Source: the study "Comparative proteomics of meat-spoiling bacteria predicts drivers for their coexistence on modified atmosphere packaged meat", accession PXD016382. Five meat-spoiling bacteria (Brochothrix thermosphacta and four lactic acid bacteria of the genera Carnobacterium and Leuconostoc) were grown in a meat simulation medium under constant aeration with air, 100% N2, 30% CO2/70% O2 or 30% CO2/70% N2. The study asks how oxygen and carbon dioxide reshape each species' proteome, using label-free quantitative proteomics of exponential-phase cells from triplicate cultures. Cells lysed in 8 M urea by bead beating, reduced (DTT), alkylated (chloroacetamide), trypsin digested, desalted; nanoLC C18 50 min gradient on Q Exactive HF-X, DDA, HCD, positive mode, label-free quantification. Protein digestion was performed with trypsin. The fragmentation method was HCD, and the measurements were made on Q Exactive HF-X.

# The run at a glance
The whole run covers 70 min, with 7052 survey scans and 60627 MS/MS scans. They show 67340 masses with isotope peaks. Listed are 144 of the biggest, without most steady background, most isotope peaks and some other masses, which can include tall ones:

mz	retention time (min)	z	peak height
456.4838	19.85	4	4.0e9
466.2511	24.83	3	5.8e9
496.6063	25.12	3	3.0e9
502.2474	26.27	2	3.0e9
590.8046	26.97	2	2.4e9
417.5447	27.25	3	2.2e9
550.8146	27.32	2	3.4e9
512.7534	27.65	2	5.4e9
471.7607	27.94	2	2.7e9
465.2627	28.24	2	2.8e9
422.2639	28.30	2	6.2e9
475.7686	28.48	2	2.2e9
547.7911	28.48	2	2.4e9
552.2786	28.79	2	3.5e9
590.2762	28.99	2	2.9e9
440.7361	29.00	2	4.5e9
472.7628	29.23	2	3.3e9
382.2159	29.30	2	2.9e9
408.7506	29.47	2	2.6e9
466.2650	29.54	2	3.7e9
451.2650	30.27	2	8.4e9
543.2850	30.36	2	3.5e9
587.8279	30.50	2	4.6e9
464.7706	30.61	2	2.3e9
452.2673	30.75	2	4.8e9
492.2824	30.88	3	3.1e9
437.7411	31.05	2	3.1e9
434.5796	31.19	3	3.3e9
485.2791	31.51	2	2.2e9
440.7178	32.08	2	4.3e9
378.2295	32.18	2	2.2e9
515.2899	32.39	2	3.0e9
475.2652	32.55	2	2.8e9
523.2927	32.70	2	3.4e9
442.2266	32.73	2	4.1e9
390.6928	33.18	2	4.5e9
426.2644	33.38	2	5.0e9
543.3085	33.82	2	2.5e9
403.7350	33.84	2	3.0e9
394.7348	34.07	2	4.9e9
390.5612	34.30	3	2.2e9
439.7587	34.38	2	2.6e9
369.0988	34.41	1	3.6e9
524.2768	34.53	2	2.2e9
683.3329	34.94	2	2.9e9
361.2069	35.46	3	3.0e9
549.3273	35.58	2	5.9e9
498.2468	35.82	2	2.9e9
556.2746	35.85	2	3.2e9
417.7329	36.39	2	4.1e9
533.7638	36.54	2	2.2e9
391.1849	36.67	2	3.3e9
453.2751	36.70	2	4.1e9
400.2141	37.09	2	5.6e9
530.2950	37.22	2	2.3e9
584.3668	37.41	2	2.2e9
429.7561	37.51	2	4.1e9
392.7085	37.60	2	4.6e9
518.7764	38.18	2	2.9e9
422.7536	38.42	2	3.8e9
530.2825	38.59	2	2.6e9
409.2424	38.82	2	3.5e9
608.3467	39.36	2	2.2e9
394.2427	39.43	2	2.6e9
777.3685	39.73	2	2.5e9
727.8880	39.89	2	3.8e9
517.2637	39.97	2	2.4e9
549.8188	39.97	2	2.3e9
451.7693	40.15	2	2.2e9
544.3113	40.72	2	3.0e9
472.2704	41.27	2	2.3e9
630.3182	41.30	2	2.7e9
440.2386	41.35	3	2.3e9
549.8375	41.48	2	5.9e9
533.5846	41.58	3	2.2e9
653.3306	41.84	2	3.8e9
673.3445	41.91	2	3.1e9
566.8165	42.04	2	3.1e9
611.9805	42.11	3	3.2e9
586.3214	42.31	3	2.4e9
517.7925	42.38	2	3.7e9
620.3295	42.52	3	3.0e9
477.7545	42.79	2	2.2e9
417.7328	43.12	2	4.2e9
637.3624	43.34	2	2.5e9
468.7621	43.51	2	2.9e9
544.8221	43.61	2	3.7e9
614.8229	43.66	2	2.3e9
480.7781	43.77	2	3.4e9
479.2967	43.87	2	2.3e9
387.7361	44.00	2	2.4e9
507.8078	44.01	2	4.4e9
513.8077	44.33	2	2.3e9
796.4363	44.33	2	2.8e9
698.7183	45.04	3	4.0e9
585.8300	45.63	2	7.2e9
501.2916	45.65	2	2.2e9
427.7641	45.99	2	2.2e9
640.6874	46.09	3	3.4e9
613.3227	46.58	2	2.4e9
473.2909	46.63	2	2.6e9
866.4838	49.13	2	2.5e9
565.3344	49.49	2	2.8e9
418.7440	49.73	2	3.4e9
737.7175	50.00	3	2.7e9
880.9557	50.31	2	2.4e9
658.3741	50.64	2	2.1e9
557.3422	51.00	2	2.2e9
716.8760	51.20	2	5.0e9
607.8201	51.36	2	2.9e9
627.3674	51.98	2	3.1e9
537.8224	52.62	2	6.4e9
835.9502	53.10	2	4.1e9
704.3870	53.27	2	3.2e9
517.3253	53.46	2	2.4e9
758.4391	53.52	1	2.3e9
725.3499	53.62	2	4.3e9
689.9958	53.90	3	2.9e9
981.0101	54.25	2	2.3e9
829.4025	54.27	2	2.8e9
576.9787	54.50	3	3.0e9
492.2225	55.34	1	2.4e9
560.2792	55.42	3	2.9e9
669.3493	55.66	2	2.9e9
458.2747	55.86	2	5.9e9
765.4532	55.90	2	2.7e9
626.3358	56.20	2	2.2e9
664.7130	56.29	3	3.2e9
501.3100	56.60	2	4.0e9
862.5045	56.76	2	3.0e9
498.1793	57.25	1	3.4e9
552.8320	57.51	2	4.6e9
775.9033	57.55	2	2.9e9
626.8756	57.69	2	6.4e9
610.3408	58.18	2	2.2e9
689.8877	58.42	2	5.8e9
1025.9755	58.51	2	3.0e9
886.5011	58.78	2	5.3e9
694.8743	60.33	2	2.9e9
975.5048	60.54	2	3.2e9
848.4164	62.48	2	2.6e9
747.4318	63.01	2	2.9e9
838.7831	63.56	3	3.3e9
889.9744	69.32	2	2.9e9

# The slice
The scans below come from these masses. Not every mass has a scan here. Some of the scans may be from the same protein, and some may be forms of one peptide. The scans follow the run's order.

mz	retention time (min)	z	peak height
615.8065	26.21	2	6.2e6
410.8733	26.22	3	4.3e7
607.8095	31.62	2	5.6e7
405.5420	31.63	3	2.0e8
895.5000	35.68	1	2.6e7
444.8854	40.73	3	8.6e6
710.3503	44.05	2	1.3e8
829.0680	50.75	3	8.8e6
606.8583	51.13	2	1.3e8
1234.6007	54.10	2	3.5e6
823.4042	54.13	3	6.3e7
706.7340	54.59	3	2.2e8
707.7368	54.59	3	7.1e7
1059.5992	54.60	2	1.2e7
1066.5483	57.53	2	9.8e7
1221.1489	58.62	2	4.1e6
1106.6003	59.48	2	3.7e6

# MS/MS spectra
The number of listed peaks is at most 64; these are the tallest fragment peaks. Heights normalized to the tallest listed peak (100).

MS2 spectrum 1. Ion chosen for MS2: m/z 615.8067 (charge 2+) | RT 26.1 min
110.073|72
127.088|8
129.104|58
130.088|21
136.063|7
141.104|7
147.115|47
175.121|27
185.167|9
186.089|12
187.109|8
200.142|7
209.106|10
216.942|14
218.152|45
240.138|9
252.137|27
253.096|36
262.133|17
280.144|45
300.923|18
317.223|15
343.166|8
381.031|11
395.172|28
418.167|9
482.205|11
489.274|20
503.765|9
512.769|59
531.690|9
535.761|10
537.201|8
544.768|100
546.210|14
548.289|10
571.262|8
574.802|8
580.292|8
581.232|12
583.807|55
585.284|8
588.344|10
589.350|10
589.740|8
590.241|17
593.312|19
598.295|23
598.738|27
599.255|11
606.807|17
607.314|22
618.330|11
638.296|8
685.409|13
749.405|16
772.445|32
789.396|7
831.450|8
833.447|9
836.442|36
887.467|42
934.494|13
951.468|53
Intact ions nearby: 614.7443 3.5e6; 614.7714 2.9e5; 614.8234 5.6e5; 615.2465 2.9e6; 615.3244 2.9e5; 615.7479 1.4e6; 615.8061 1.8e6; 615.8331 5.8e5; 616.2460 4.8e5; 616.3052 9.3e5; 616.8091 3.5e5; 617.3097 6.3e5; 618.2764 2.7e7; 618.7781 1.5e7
What each peak is:
175.121,y(1)
593.312,y(5)
749.405,y(7)
836.442,y(8)
951.468,y(9)
544.768,y(10)^2
580.292,y(11)^2
280.144,b(3)
395.172,b(4)
482.205,b(5)
638.296,b(7)
685.409,y(7)-CH4SO
772.445,y(8)-CH4SO
887.467,y(9)-CH4SO
512.769,y(10)-CH4SO^2
535.761,y(10)-H2O^2
548.289,y(11)-CH4SO^2
262.133,b(3)-H2O
583.807,p-CH4SO^2
110.073,Imm-H
Likeliest peptide: AAHDSGVAM(ox)ISR
Probability correct: 0.99
Protein: DNA-directed RNA polymerase subunit beta (rpoB, A0AB35G0Y6)

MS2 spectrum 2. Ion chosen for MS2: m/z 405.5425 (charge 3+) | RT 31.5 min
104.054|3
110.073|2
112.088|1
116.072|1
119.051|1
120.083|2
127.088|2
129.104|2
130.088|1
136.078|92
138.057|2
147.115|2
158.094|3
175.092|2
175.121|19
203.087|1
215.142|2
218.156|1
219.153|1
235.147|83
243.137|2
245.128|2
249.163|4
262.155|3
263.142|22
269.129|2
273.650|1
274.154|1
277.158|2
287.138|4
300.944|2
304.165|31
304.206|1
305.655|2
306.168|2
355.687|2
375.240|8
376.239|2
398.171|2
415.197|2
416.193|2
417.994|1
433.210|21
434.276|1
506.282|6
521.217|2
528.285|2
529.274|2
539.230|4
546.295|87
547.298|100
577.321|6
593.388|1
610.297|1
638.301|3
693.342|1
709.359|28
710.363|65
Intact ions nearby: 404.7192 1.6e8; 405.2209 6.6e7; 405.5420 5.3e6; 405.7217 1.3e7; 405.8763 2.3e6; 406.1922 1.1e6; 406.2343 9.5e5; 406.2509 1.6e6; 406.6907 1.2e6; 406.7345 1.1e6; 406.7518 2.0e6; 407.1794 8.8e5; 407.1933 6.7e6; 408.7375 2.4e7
Against scan 1, the neutral mass is about 15.99 Da lighter. Recurring here: scan 1's b(7) and y(1). Moved by the same mass: that scan's y(5) to 577.321.
What each peak is:
175.121,y(1)
262.155,y(2)
375.240,y(3)
506.282,y(4)
577.321,y(5)
539.230,b(6)
638.301,b(7)
158.094,y(1)-NH3
245.128,y(2)-NH3
521.217,b(6)-H2O
104.054,Imm-M
110.073,Imm-H
112.088,Imm-R-NH3
Likeliest peptide: AAHDSGVAMISR
Probability correct: 0.90
Protein: DNA-directed RNA polymerase subunit beta (rpoB, A0AB35G0Y6)

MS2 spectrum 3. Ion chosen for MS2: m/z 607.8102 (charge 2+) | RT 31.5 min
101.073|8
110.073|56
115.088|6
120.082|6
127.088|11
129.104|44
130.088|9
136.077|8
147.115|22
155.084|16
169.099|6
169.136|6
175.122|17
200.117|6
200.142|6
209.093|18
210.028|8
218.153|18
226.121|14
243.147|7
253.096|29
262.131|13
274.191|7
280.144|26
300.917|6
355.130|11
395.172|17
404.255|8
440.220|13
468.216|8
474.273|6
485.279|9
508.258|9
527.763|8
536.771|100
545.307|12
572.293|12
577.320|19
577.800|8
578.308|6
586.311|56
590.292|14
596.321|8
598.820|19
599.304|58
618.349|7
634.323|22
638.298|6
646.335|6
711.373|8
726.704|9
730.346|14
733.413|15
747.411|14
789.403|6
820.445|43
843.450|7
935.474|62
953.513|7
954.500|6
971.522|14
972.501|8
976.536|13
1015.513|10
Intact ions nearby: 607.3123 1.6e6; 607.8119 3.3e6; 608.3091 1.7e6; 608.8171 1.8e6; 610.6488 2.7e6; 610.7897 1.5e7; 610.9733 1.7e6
Same neutral mass as scan 2, at another charge and at about the same time. Shared peaks include scan 2's b(7), y(1) and y(5).
What each peak is:
175.122,y(1)
577.320,y(5)
733.413,y(7)
820.445,y(8)
935.474,y(9)
536.771,y(10)^2
572.293,y(11)^2
280.144,b(3)
395.172,b(4)
638.298,b(7)
527.763,y(10)-H2O^2
262.131,b(3)-H2O
115.088,a(2)
110.073,Imm-H
Likeliest peptide: AAHDSGVAMISR
Probability correct: 0.99
Protein: DNA-directed RNA polymerase subunit beta (rpoB, A0AB35G0Y6)

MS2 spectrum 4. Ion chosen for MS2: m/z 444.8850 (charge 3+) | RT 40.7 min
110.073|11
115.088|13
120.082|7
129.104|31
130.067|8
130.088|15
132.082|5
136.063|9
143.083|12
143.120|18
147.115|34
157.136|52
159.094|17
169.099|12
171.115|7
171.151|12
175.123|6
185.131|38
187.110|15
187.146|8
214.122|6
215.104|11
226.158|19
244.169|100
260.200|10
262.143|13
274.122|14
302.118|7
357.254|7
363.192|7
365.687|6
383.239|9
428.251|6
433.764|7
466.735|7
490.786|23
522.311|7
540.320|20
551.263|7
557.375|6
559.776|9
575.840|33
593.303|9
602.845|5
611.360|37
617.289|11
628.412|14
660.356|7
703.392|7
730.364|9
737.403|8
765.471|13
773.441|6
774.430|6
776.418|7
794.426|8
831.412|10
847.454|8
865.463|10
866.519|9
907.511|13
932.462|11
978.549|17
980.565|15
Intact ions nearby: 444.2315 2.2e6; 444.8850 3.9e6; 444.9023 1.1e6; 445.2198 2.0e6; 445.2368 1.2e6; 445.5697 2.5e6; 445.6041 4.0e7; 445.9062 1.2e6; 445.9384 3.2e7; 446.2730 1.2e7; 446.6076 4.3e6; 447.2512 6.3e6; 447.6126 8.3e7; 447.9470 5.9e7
What each peak is:
147.115,y(1)
262.143,y(2)
363.192,y(3)
593.303,y(5)
730.364,y(6)
365.687,y(6)^2
831.412,y(7)
932.462,y(8)
466.735,y(8)^2
559.776,y(9)^2
617.289,y(10)^2
215.104,b(2)
129.104,y(1)-H2O
130.088,y(1)-NH3
551.263,y(9)-NH3^2
187.110,a(2)
110.073,Imm-H
159.094,Imm-W
Likeliest peptide: VDWTTHMVTDK
Probability correct: 0.99
Protein: DNA-directed RNA polymerase subunit beta (rpoB, A0AB35G0Y6)
Likely also present: IAAVNTHASLLPK/3 at m/z 445.60, with b(2) 185.131, y(2) 244.169, y(3) 357.254, y(5) 557.375, y(6) 628.412, y(7) 765.471, b(9) 865.463, y(8) 866.519, b(10) 978.549, y(9) 980.565

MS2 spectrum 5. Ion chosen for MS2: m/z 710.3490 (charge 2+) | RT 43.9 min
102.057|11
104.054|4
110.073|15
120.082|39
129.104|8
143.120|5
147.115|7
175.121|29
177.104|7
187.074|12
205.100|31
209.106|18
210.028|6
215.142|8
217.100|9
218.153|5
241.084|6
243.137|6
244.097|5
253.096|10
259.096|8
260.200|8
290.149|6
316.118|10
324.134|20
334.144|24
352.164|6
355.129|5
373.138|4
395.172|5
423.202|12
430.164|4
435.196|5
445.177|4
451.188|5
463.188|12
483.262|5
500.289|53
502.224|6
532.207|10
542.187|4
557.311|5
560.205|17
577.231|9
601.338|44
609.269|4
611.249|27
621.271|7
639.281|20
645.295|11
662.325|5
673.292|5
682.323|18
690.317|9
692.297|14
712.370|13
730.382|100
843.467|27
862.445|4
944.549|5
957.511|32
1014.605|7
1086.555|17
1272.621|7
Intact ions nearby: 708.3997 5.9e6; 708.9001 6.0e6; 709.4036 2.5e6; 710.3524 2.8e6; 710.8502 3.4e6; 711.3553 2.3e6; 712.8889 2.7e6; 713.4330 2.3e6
What each peak is:
175.121,y(1)
290.149,y(2)
500.289,y(4)
601.338,y(5)
730.382,y(6)
843.467,y(7)
957.511,y(8)
1086.555,y(9)
1272.621,y(11)
205.100,b(2)
334.144,b(3)
463.188,b(4)
577.231,b(5)
690.317,b(6)
483.262,y(4)-NH3
712.370,y(6)-H2O
445.177,b(4)-H2O
560.205,b(5)-NH3
673.292,b(6)-NH3
177.104,a(2)
435.196,a(4)
662.325,a(6)
187.074,internal GE
215.142,internal IE-CO
241.084,internal EE-H2O
243.137,internal IE
244.097,internal EN
259.096,internal EE
316.118,internal GEE
355.129,internal EEN-H2O
373.138,internal EEN
430.164,internal GEEN
102.057,Imm-E
120.082,Imm-F
Likeliest peptide: FGEENIETPIDR
Probability correct: 0.99
Protein: DNA-directed RNA polymerase subunit beta (rpoB, A0AB35G0Y6)

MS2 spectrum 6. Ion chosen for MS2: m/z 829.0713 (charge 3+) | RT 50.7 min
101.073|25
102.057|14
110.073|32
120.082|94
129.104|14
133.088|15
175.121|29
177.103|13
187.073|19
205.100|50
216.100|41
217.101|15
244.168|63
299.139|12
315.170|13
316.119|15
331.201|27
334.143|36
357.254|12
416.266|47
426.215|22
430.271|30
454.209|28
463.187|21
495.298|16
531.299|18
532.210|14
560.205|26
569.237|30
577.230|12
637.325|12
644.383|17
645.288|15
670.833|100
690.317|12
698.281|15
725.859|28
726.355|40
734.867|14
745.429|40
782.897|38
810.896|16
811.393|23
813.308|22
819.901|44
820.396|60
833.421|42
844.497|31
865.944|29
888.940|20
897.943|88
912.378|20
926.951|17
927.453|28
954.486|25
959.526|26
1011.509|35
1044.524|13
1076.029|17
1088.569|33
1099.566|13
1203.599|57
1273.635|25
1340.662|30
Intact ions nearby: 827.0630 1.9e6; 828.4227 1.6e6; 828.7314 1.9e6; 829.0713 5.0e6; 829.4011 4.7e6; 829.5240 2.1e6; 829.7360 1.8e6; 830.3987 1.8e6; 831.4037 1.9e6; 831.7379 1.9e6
What each peak is:
244.168,y(2)
331.201,y(3)
430.271,y(4)
782.897,y(13)^2
833.421,y(14)^2
897.943,y(15)^2
954.486,y(16)^2
1011.509,y(17)^2
1076.029,y(18)^2
205.100,b(2)
334.143,b(3)
463.187,b(4)
577.230,b(5)
690.317,b(6)
129.104,y(1)-H2O
725.859,y(12)-NH3^2
865.944,y(15)-CH4SO^2
888.940,y(15)-H2O^2
560.205,b(5)-NH3
177.103,a(2)
316.119,internal GEE
102.057,Imm-E
120.082,Imm-F
726.355,y(12)-NH3^2 isotope
Likeliest peptide: FGEENIETPIDRIDYM(ox)DVSPK with an M+1 precursor
Probability correct: 0.98
Protein: DNA-directed RNA polymerase subunit beta (rpoB, A0AB35G0Y6)

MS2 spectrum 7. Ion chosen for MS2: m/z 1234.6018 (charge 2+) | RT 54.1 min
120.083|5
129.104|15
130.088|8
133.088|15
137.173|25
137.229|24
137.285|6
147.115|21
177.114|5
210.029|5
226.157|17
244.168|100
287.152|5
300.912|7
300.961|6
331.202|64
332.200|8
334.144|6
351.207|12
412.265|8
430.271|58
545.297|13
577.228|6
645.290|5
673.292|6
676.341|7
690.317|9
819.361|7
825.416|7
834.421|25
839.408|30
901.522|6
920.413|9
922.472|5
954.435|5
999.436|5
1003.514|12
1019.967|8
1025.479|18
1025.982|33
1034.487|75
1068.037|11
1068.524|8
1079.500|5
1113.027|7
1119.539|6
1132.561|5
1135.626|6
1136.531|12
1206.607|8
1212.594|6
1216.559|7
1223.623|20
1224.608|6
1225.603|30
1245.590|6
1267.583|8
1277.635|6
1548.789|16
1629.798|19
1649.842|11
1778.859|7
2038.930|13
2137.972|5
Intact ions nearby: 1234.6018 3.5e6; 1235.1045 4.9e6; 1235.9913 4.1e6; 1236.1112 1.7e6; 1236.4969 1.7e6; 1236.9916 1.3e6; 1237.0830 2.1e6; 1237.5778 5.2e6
Against scan 5, the neutral mass is about 1048.51 Da heavier. Shared peaks include scan 5's b(3), b(5) and b(6). Moved by the same mass: that scan's y(1) to 1223.623 (y(10) here), y(4) to 1548.789 (y(13) here), y(5) to 1649.842 (y(14) here).
What each peak is:
147.115,y(1)
244.168,y(2)
331.202,y(3)
430.271,y(4)
545.297,y(5)
676.341,y(6)
839.408,y(7)
954.435,y(8)
1223.623,y(10)
1548.789,y(13)
1649.842,y(14)
825.416,y(14)^2
1003.514,y(17)^2
1068.037,y(18)^2
1132.561,y(19)^2
334.144,b(3)
577.228,b(5)
690.317,b(6)
819.361,b(7)
920.413,b(8)
1245.590,b(11)
1629.798,b(14)
2038.930,b(17)
1019.967,b(17)^2
1113.027,b(19)^2
129.104,y(1)-H2O
130.088,y(1)-NH3
226.157,y(2)-H2O
412.265,y(4)-H2O
1206.607,y(10)-NH3
673.292,b(6)-NH3
1225.603,p-H2O^2
120.083,Imm-F
Likeliest peptide: FGEENIETPIDRIDYMDVSPK
Probability correct: 0.99
Protein: DNA-directed RNA polymerase subunit beta (rpoB, A0AB35G0Y6)

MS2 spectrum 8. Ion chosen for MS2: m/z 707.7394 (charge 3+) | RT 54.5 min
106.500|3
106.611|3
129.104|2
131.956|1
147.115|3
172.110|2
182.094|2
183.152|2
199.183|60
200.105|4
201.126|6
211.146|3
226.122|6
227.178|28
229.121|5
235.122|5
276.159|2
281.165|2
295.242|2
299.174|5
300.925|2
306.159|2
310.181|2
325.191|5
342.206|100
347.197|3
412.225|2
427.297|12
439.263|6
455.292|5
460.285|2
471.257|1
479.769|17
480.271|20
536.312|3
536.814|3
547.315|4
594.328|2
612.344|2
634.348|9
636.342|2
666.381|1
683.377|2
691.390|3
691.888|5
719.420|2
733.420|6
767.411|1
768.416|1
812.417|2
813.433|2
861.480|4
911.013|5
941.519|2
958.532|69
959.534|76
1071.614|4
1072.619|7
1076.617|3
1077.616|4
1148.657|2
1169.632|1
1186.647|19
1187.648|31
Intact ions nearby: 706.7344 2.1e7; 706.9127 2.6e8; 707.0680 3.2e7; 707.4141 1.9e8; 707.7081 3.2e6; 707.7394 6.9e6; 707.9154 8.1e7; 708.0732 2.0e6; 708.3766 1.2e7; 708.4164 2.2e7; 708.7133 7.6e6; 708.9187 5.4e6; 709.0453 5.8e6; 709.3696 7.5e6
What each peak is:
147.115,y(1)
310.181,y(2)
767.411,y(7)
1076.617,y(10)
691.390,y(13)^2
200.105,b(2)
299.174,b(3)
129.104,y(1)-H2O
634.348,y(12)-NH3^2
182.094,b(2)-H2O
281.165,b(3)-H2O
719.420,b(7)-H2O
172.110,a(2)
691.888,y(13)^2 isotope
768.416,y(7) isotope
1077.616,y(10) isotope
Likeliest peptide: QAVPLLDPHAPLVGTGIEYK with an M+3 precursor
Probability correct: 0.70
Protein: DNA-directed RNA polymerase subunit beta (rpoB, A0AB35G0Y6), if the peptide is right

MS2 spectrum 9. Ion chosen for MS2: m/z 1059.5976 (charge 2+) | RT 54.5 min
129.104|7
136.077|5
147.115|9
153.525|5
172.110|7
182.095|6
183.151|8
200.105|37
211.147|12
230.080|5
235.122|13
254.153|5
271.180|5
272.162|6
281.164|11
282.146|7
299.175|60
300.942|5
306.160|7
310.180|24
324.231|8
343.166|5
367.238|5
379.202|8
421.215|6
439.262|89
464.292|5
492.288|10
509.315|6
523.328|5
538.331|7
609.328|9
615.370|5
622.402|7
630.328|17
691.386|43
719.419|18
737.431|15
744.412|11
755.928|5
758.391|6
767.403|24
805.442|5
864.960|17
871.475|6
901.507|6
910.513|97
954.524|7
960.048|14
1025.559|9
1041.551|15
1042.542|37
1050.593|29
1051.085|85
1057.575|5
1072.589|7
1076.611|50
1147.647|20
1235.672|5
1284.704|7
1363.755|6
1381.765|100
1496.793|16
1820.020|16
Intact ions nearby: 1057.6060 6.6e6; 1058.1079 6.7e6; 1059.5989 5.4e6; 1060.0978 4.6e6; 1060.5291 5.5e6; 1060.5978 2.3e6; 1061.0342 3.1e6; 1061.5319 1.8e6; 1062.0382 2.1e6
What each peak is:
147.115,y(1)
310.180,y(2)
609.328,y(5)
767.403,y(7)
1076.611,y(10)
1147.647,y(11)
1284.704,y(12)
1381.765,y(13)
691.386,y(13)^2
1496.793,y(14)
805.442,y(15)^2
1820.020,y(17)
910.513,y(17)^2
960.048,y(18)^2
200.105,b(2)
299.175,b(3)
509.315,b(5)
622.402,b(6)
737.431,b(7)
129.104,y(1)-H2O
421.215,y(3)-H2O
1363.755,y(13)-H2O
901.507,y(17)-H2O^2
182.095,b(2)-H2O
281.164,b(3)-H2O
282.146,b(3)-NH3
379.202,b(4)-NH3
492.288,b(5)-NH3
719.419,b(7)-H2O
954.524,b(9)-NH3
1025.559,b(10)-NH3
172.110,a(2)
271.180,a(3)
1050.593,p-H2O^2
1051.085,p-NH3^2
183.151,internal PL-CO
211.147,internal PL
235.122,internal PH
306.160,internal PHA
324.231,internal PLL
367.238,internal PLVG
439.262,internal PLLD
615.370,internal PHAPLV
136.077,Imm-Y
Likeliest peptide: QAVPLLDPHAPLVGTGIEYK
Probability correct: 0.99
Protein: DNA-directed RNA polymerase subunit beta (rpoB, A0AB35G0Y6)
Likely also present: GITLGPDMDYSVIQPAGETR/2 at m/z 1060.53, with b(3) 272.162, y(6) 630.328, y(7) 758.391, y(8) 871.475, y(10) 1057.575

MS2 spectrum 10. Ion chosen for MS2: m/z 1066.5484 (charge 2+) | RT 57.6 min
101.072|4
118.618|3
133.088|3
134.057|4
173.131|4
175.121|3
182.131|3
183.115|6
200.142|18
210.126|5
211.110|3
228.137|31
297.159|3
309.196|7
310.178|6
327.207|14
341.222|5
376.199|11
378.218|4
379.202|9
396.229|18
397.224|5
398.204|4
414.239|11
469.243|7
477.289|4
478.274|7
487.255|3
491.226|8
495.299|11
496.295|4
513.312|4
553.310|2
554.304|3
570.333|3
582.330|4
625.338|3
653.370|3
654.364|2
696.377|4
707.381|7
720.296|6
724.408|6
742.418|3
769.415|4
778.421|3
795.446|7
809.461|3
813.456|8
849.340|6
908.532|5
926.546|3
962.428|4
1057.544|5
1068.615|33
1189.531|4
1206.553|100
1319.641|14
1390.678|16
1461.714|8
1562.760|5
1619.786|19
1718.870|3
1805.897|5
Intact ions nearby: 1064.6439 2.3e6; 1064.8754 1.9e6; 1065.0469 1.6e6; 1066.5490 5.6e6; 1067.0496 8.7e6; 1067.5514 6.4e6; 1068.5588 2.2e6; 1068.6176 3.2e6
What each peak is:
175.121,y(1)
376.199,y(3)
491.226,y(4)
720.296,y(6)
849.340,y(7)
962.428,y(8)
1206.553,y(10)
1319.641,y(11)
1390.678,y(12)
1461.714,y(13)
1562.760,y(14)
1619.786,y(15)
1718.870,y(16)
1805.897,y(17)
228.137,b(2)
327.207,b(3)
414.239,b(4)
513.312,b(5)
570.333,b(6)
742.418,b(8)
813.456,b(9)
926.546,b(10)
1189.531,y(10)-NH3
210.126,b(2)-H2O
211.110,b(2)-NH3
309.196,b(3)-H2O
310.178,b(3)-NH3
396.229,b(4)-H2O
495.299,b(5)-H2O
553.310,b(6)-NH3
653.370,b(7)-H2O
724.408,b(8)-H2O
795.446,b(9)-H2O
908.532,b(10)-H2O
101.072,a(1)
200.142,a(2)
1057.544,p-H2O^2
Likeliest peptide: QVVSVGTAAIPFLENDDSNR
Probability correct: 0.99
Protein: DNA-directed RNA polymerase subunit beta (rpoB, A0AB35G0Y6)

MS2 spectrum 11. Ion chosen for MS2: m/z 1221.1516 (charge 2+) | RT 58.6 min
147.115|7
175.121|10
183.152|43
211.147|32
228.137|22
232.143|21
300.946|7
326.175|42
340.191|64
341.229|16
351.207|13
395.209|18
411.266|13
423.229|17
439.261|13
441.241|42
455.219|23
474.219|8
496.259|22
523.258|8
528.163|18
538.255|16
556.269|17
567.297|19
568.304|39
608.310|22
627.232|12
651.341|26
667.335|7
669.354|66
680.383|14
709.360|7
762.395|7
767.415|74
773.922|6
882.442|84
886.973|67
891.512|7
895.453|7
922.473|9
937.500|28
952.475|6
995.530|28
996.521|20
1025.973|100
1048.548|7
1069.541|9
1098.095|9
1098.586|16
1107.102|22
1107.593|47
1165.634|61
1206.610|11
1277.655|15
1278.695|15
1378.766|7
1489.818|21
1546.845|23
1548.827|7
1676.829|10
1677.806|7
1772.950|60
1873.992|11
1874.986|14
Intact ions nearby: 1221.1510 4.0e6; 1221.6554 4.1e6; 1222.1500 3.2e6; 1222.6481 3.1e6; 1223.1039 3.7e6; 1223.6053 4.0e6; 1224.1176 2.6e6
What each peak is:
175.121,y(1)
232.143,y(2)
395.209,y(3)
496.259,y(4)
567.297,y(5)
680.383,y(6)
767.415,y(7)
882.442,y(8)
995.530,y(9)
1165.634,y(11)
1489.818,y(14)
1546.845,y(15)
773.922,y(15)^2
1772.950,y(17)
886.973,y(17)^2
1873.992,y(18)
937.500,y(18)^2
326.175,b(3)
439.261,b(4)
568.304,b(5)
669.354,b(6)
895.453,b(8)
952.475,b(9)
1874.986,b(18)
1098.586,y(21)-NH3^2
651.341,b(6)-H2O
411.266,a(4)
183.152,internal PI-CO
211.147,internal PI
228.137,internal NI
340.191,internal PIE
441.241,internal PIET
455.219,internal DPIE
608.310,internal PEGPNI
667.335,internal PIETPE
Likeliest peptide: IDPIETPEGPNIGLIN(deam)SLATYGR
Probability correct: 0.98
Protein: DNA-directed RNA polymerase subunit beta (rpoB, A0AB35G0Y6)

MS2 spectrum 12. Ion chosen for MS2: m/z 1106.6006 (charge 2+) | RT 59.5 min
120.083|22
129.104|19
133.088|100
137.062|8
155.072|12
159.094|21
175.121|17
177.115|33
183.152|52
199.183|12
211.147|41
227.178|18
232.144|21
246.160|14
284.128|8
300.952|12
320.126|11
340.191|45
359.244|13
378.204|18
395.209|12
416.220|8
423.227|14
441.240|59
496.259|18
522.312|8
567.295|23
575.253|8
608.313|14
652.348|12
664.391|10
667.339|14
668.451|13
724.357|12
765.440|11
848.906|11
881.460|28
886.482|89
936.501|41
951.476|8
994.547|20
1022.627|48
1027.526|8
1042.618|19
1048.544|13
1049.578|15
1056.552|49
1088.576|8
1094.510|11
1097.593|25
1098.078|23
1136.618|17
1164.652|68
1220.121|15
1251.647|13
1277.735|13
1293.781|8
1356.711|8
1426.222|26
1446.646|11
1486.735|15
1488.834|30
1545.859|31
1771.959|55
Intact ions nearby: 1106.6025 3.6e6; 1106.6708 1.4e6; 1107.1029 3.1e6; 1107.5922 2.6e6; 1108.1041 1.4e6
Relative to scan 11, this peptide measures about 229.10 Da lighter. Shared peaks include that scan's y(1), y(2), y(3), y(4) and y(5).
What each peak is:
175.121,y(1)
232.144,y(2)
395.209,y(3)
496.259,y(4)
567.295,y(5)
881.460,y(8)
994.547,y(9)
1164.652,y(11)
1277.735,y(12)
1488.834,y(14)
1545.859,y(15)
1771.959,y(17)
886.482,y(17)^2
211.147,b(2)
340.191,b(3)
441.240,b(4)
667.339,b(6)
724.357,b(7)
1048.544,b(10)
423.227,b(4)-H2O
183.152,a(2)
1097.593,p-H2O^2
1098.078,p-NH3^2
199.183,internal LI-CO
227.178,internal LI
284.128,internal PEG
608.313,internal PEGPNI
Likeliest peptide: PIETPEGPNIGLINSLATYGR
Probability correct: 0.99
Protein: DNA-directed RNA polymerase subunit beta (rpoB, A0AB35G0Y6)

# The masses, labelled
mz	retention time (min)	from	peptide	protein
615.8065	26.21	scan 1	AAHDSGVAM(ox)ISR	rpoB
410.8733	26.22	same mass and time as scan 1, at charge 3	AAHDSGVAM(ox)ISR	rpoB
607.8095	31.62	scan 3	AAHDSGVAMISR	rpoB
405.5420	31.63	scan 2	AAHDSGVAMISR	rpoB
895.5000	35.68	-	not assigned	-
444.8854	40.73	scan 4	VDWTTHMVTDK	rpoB
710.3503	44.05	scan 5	FGEENIETPIDR	rpoB
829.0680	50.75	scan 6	FGEENIETPIDRIDYM(ox)DVSPK with an M+1 precursor	rpoB
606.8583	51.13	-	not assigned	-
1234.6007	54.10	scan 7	FGEENIETPIDRIDYMDVSPK	rpoB
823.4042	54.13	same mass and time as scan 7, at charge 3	FGEENIETPIDRIDYMDVSPK	rpoB
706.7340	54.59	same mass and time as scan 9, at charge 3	QAVPLLDPHAPLVGTGIEYK	rpoB
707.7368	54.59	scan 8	QAVPLLDPHAPLVGTGIEYK with an M+3 precursor (uncertain)	rpoB, if the peptide is right
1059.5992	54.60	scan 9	QAVPLLDPHAPLVGTGIEYK	rpoB
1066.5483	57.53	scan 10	QVVSVGTAAIPFLENDDSNR	rpoB
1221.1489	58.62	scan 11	IDPIETPEGPNIGLIN(deam)SLATYGR	rpoB
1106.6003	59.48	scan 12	PIETPEGPNIGLINSLATYGR	rpoB

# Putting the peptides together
- Scans 1, 2, 3, 4, 5, 6, 7, 9, 10, 11 and 12: 8 peptides of DNA-directed RNA polymerase subunit beta (rpoB, A0AB35G0Y6). These scans cover residues 520-542, 556-566, 602-642 and 652-683 of its 1204 residues. Scan 8 may belong here too.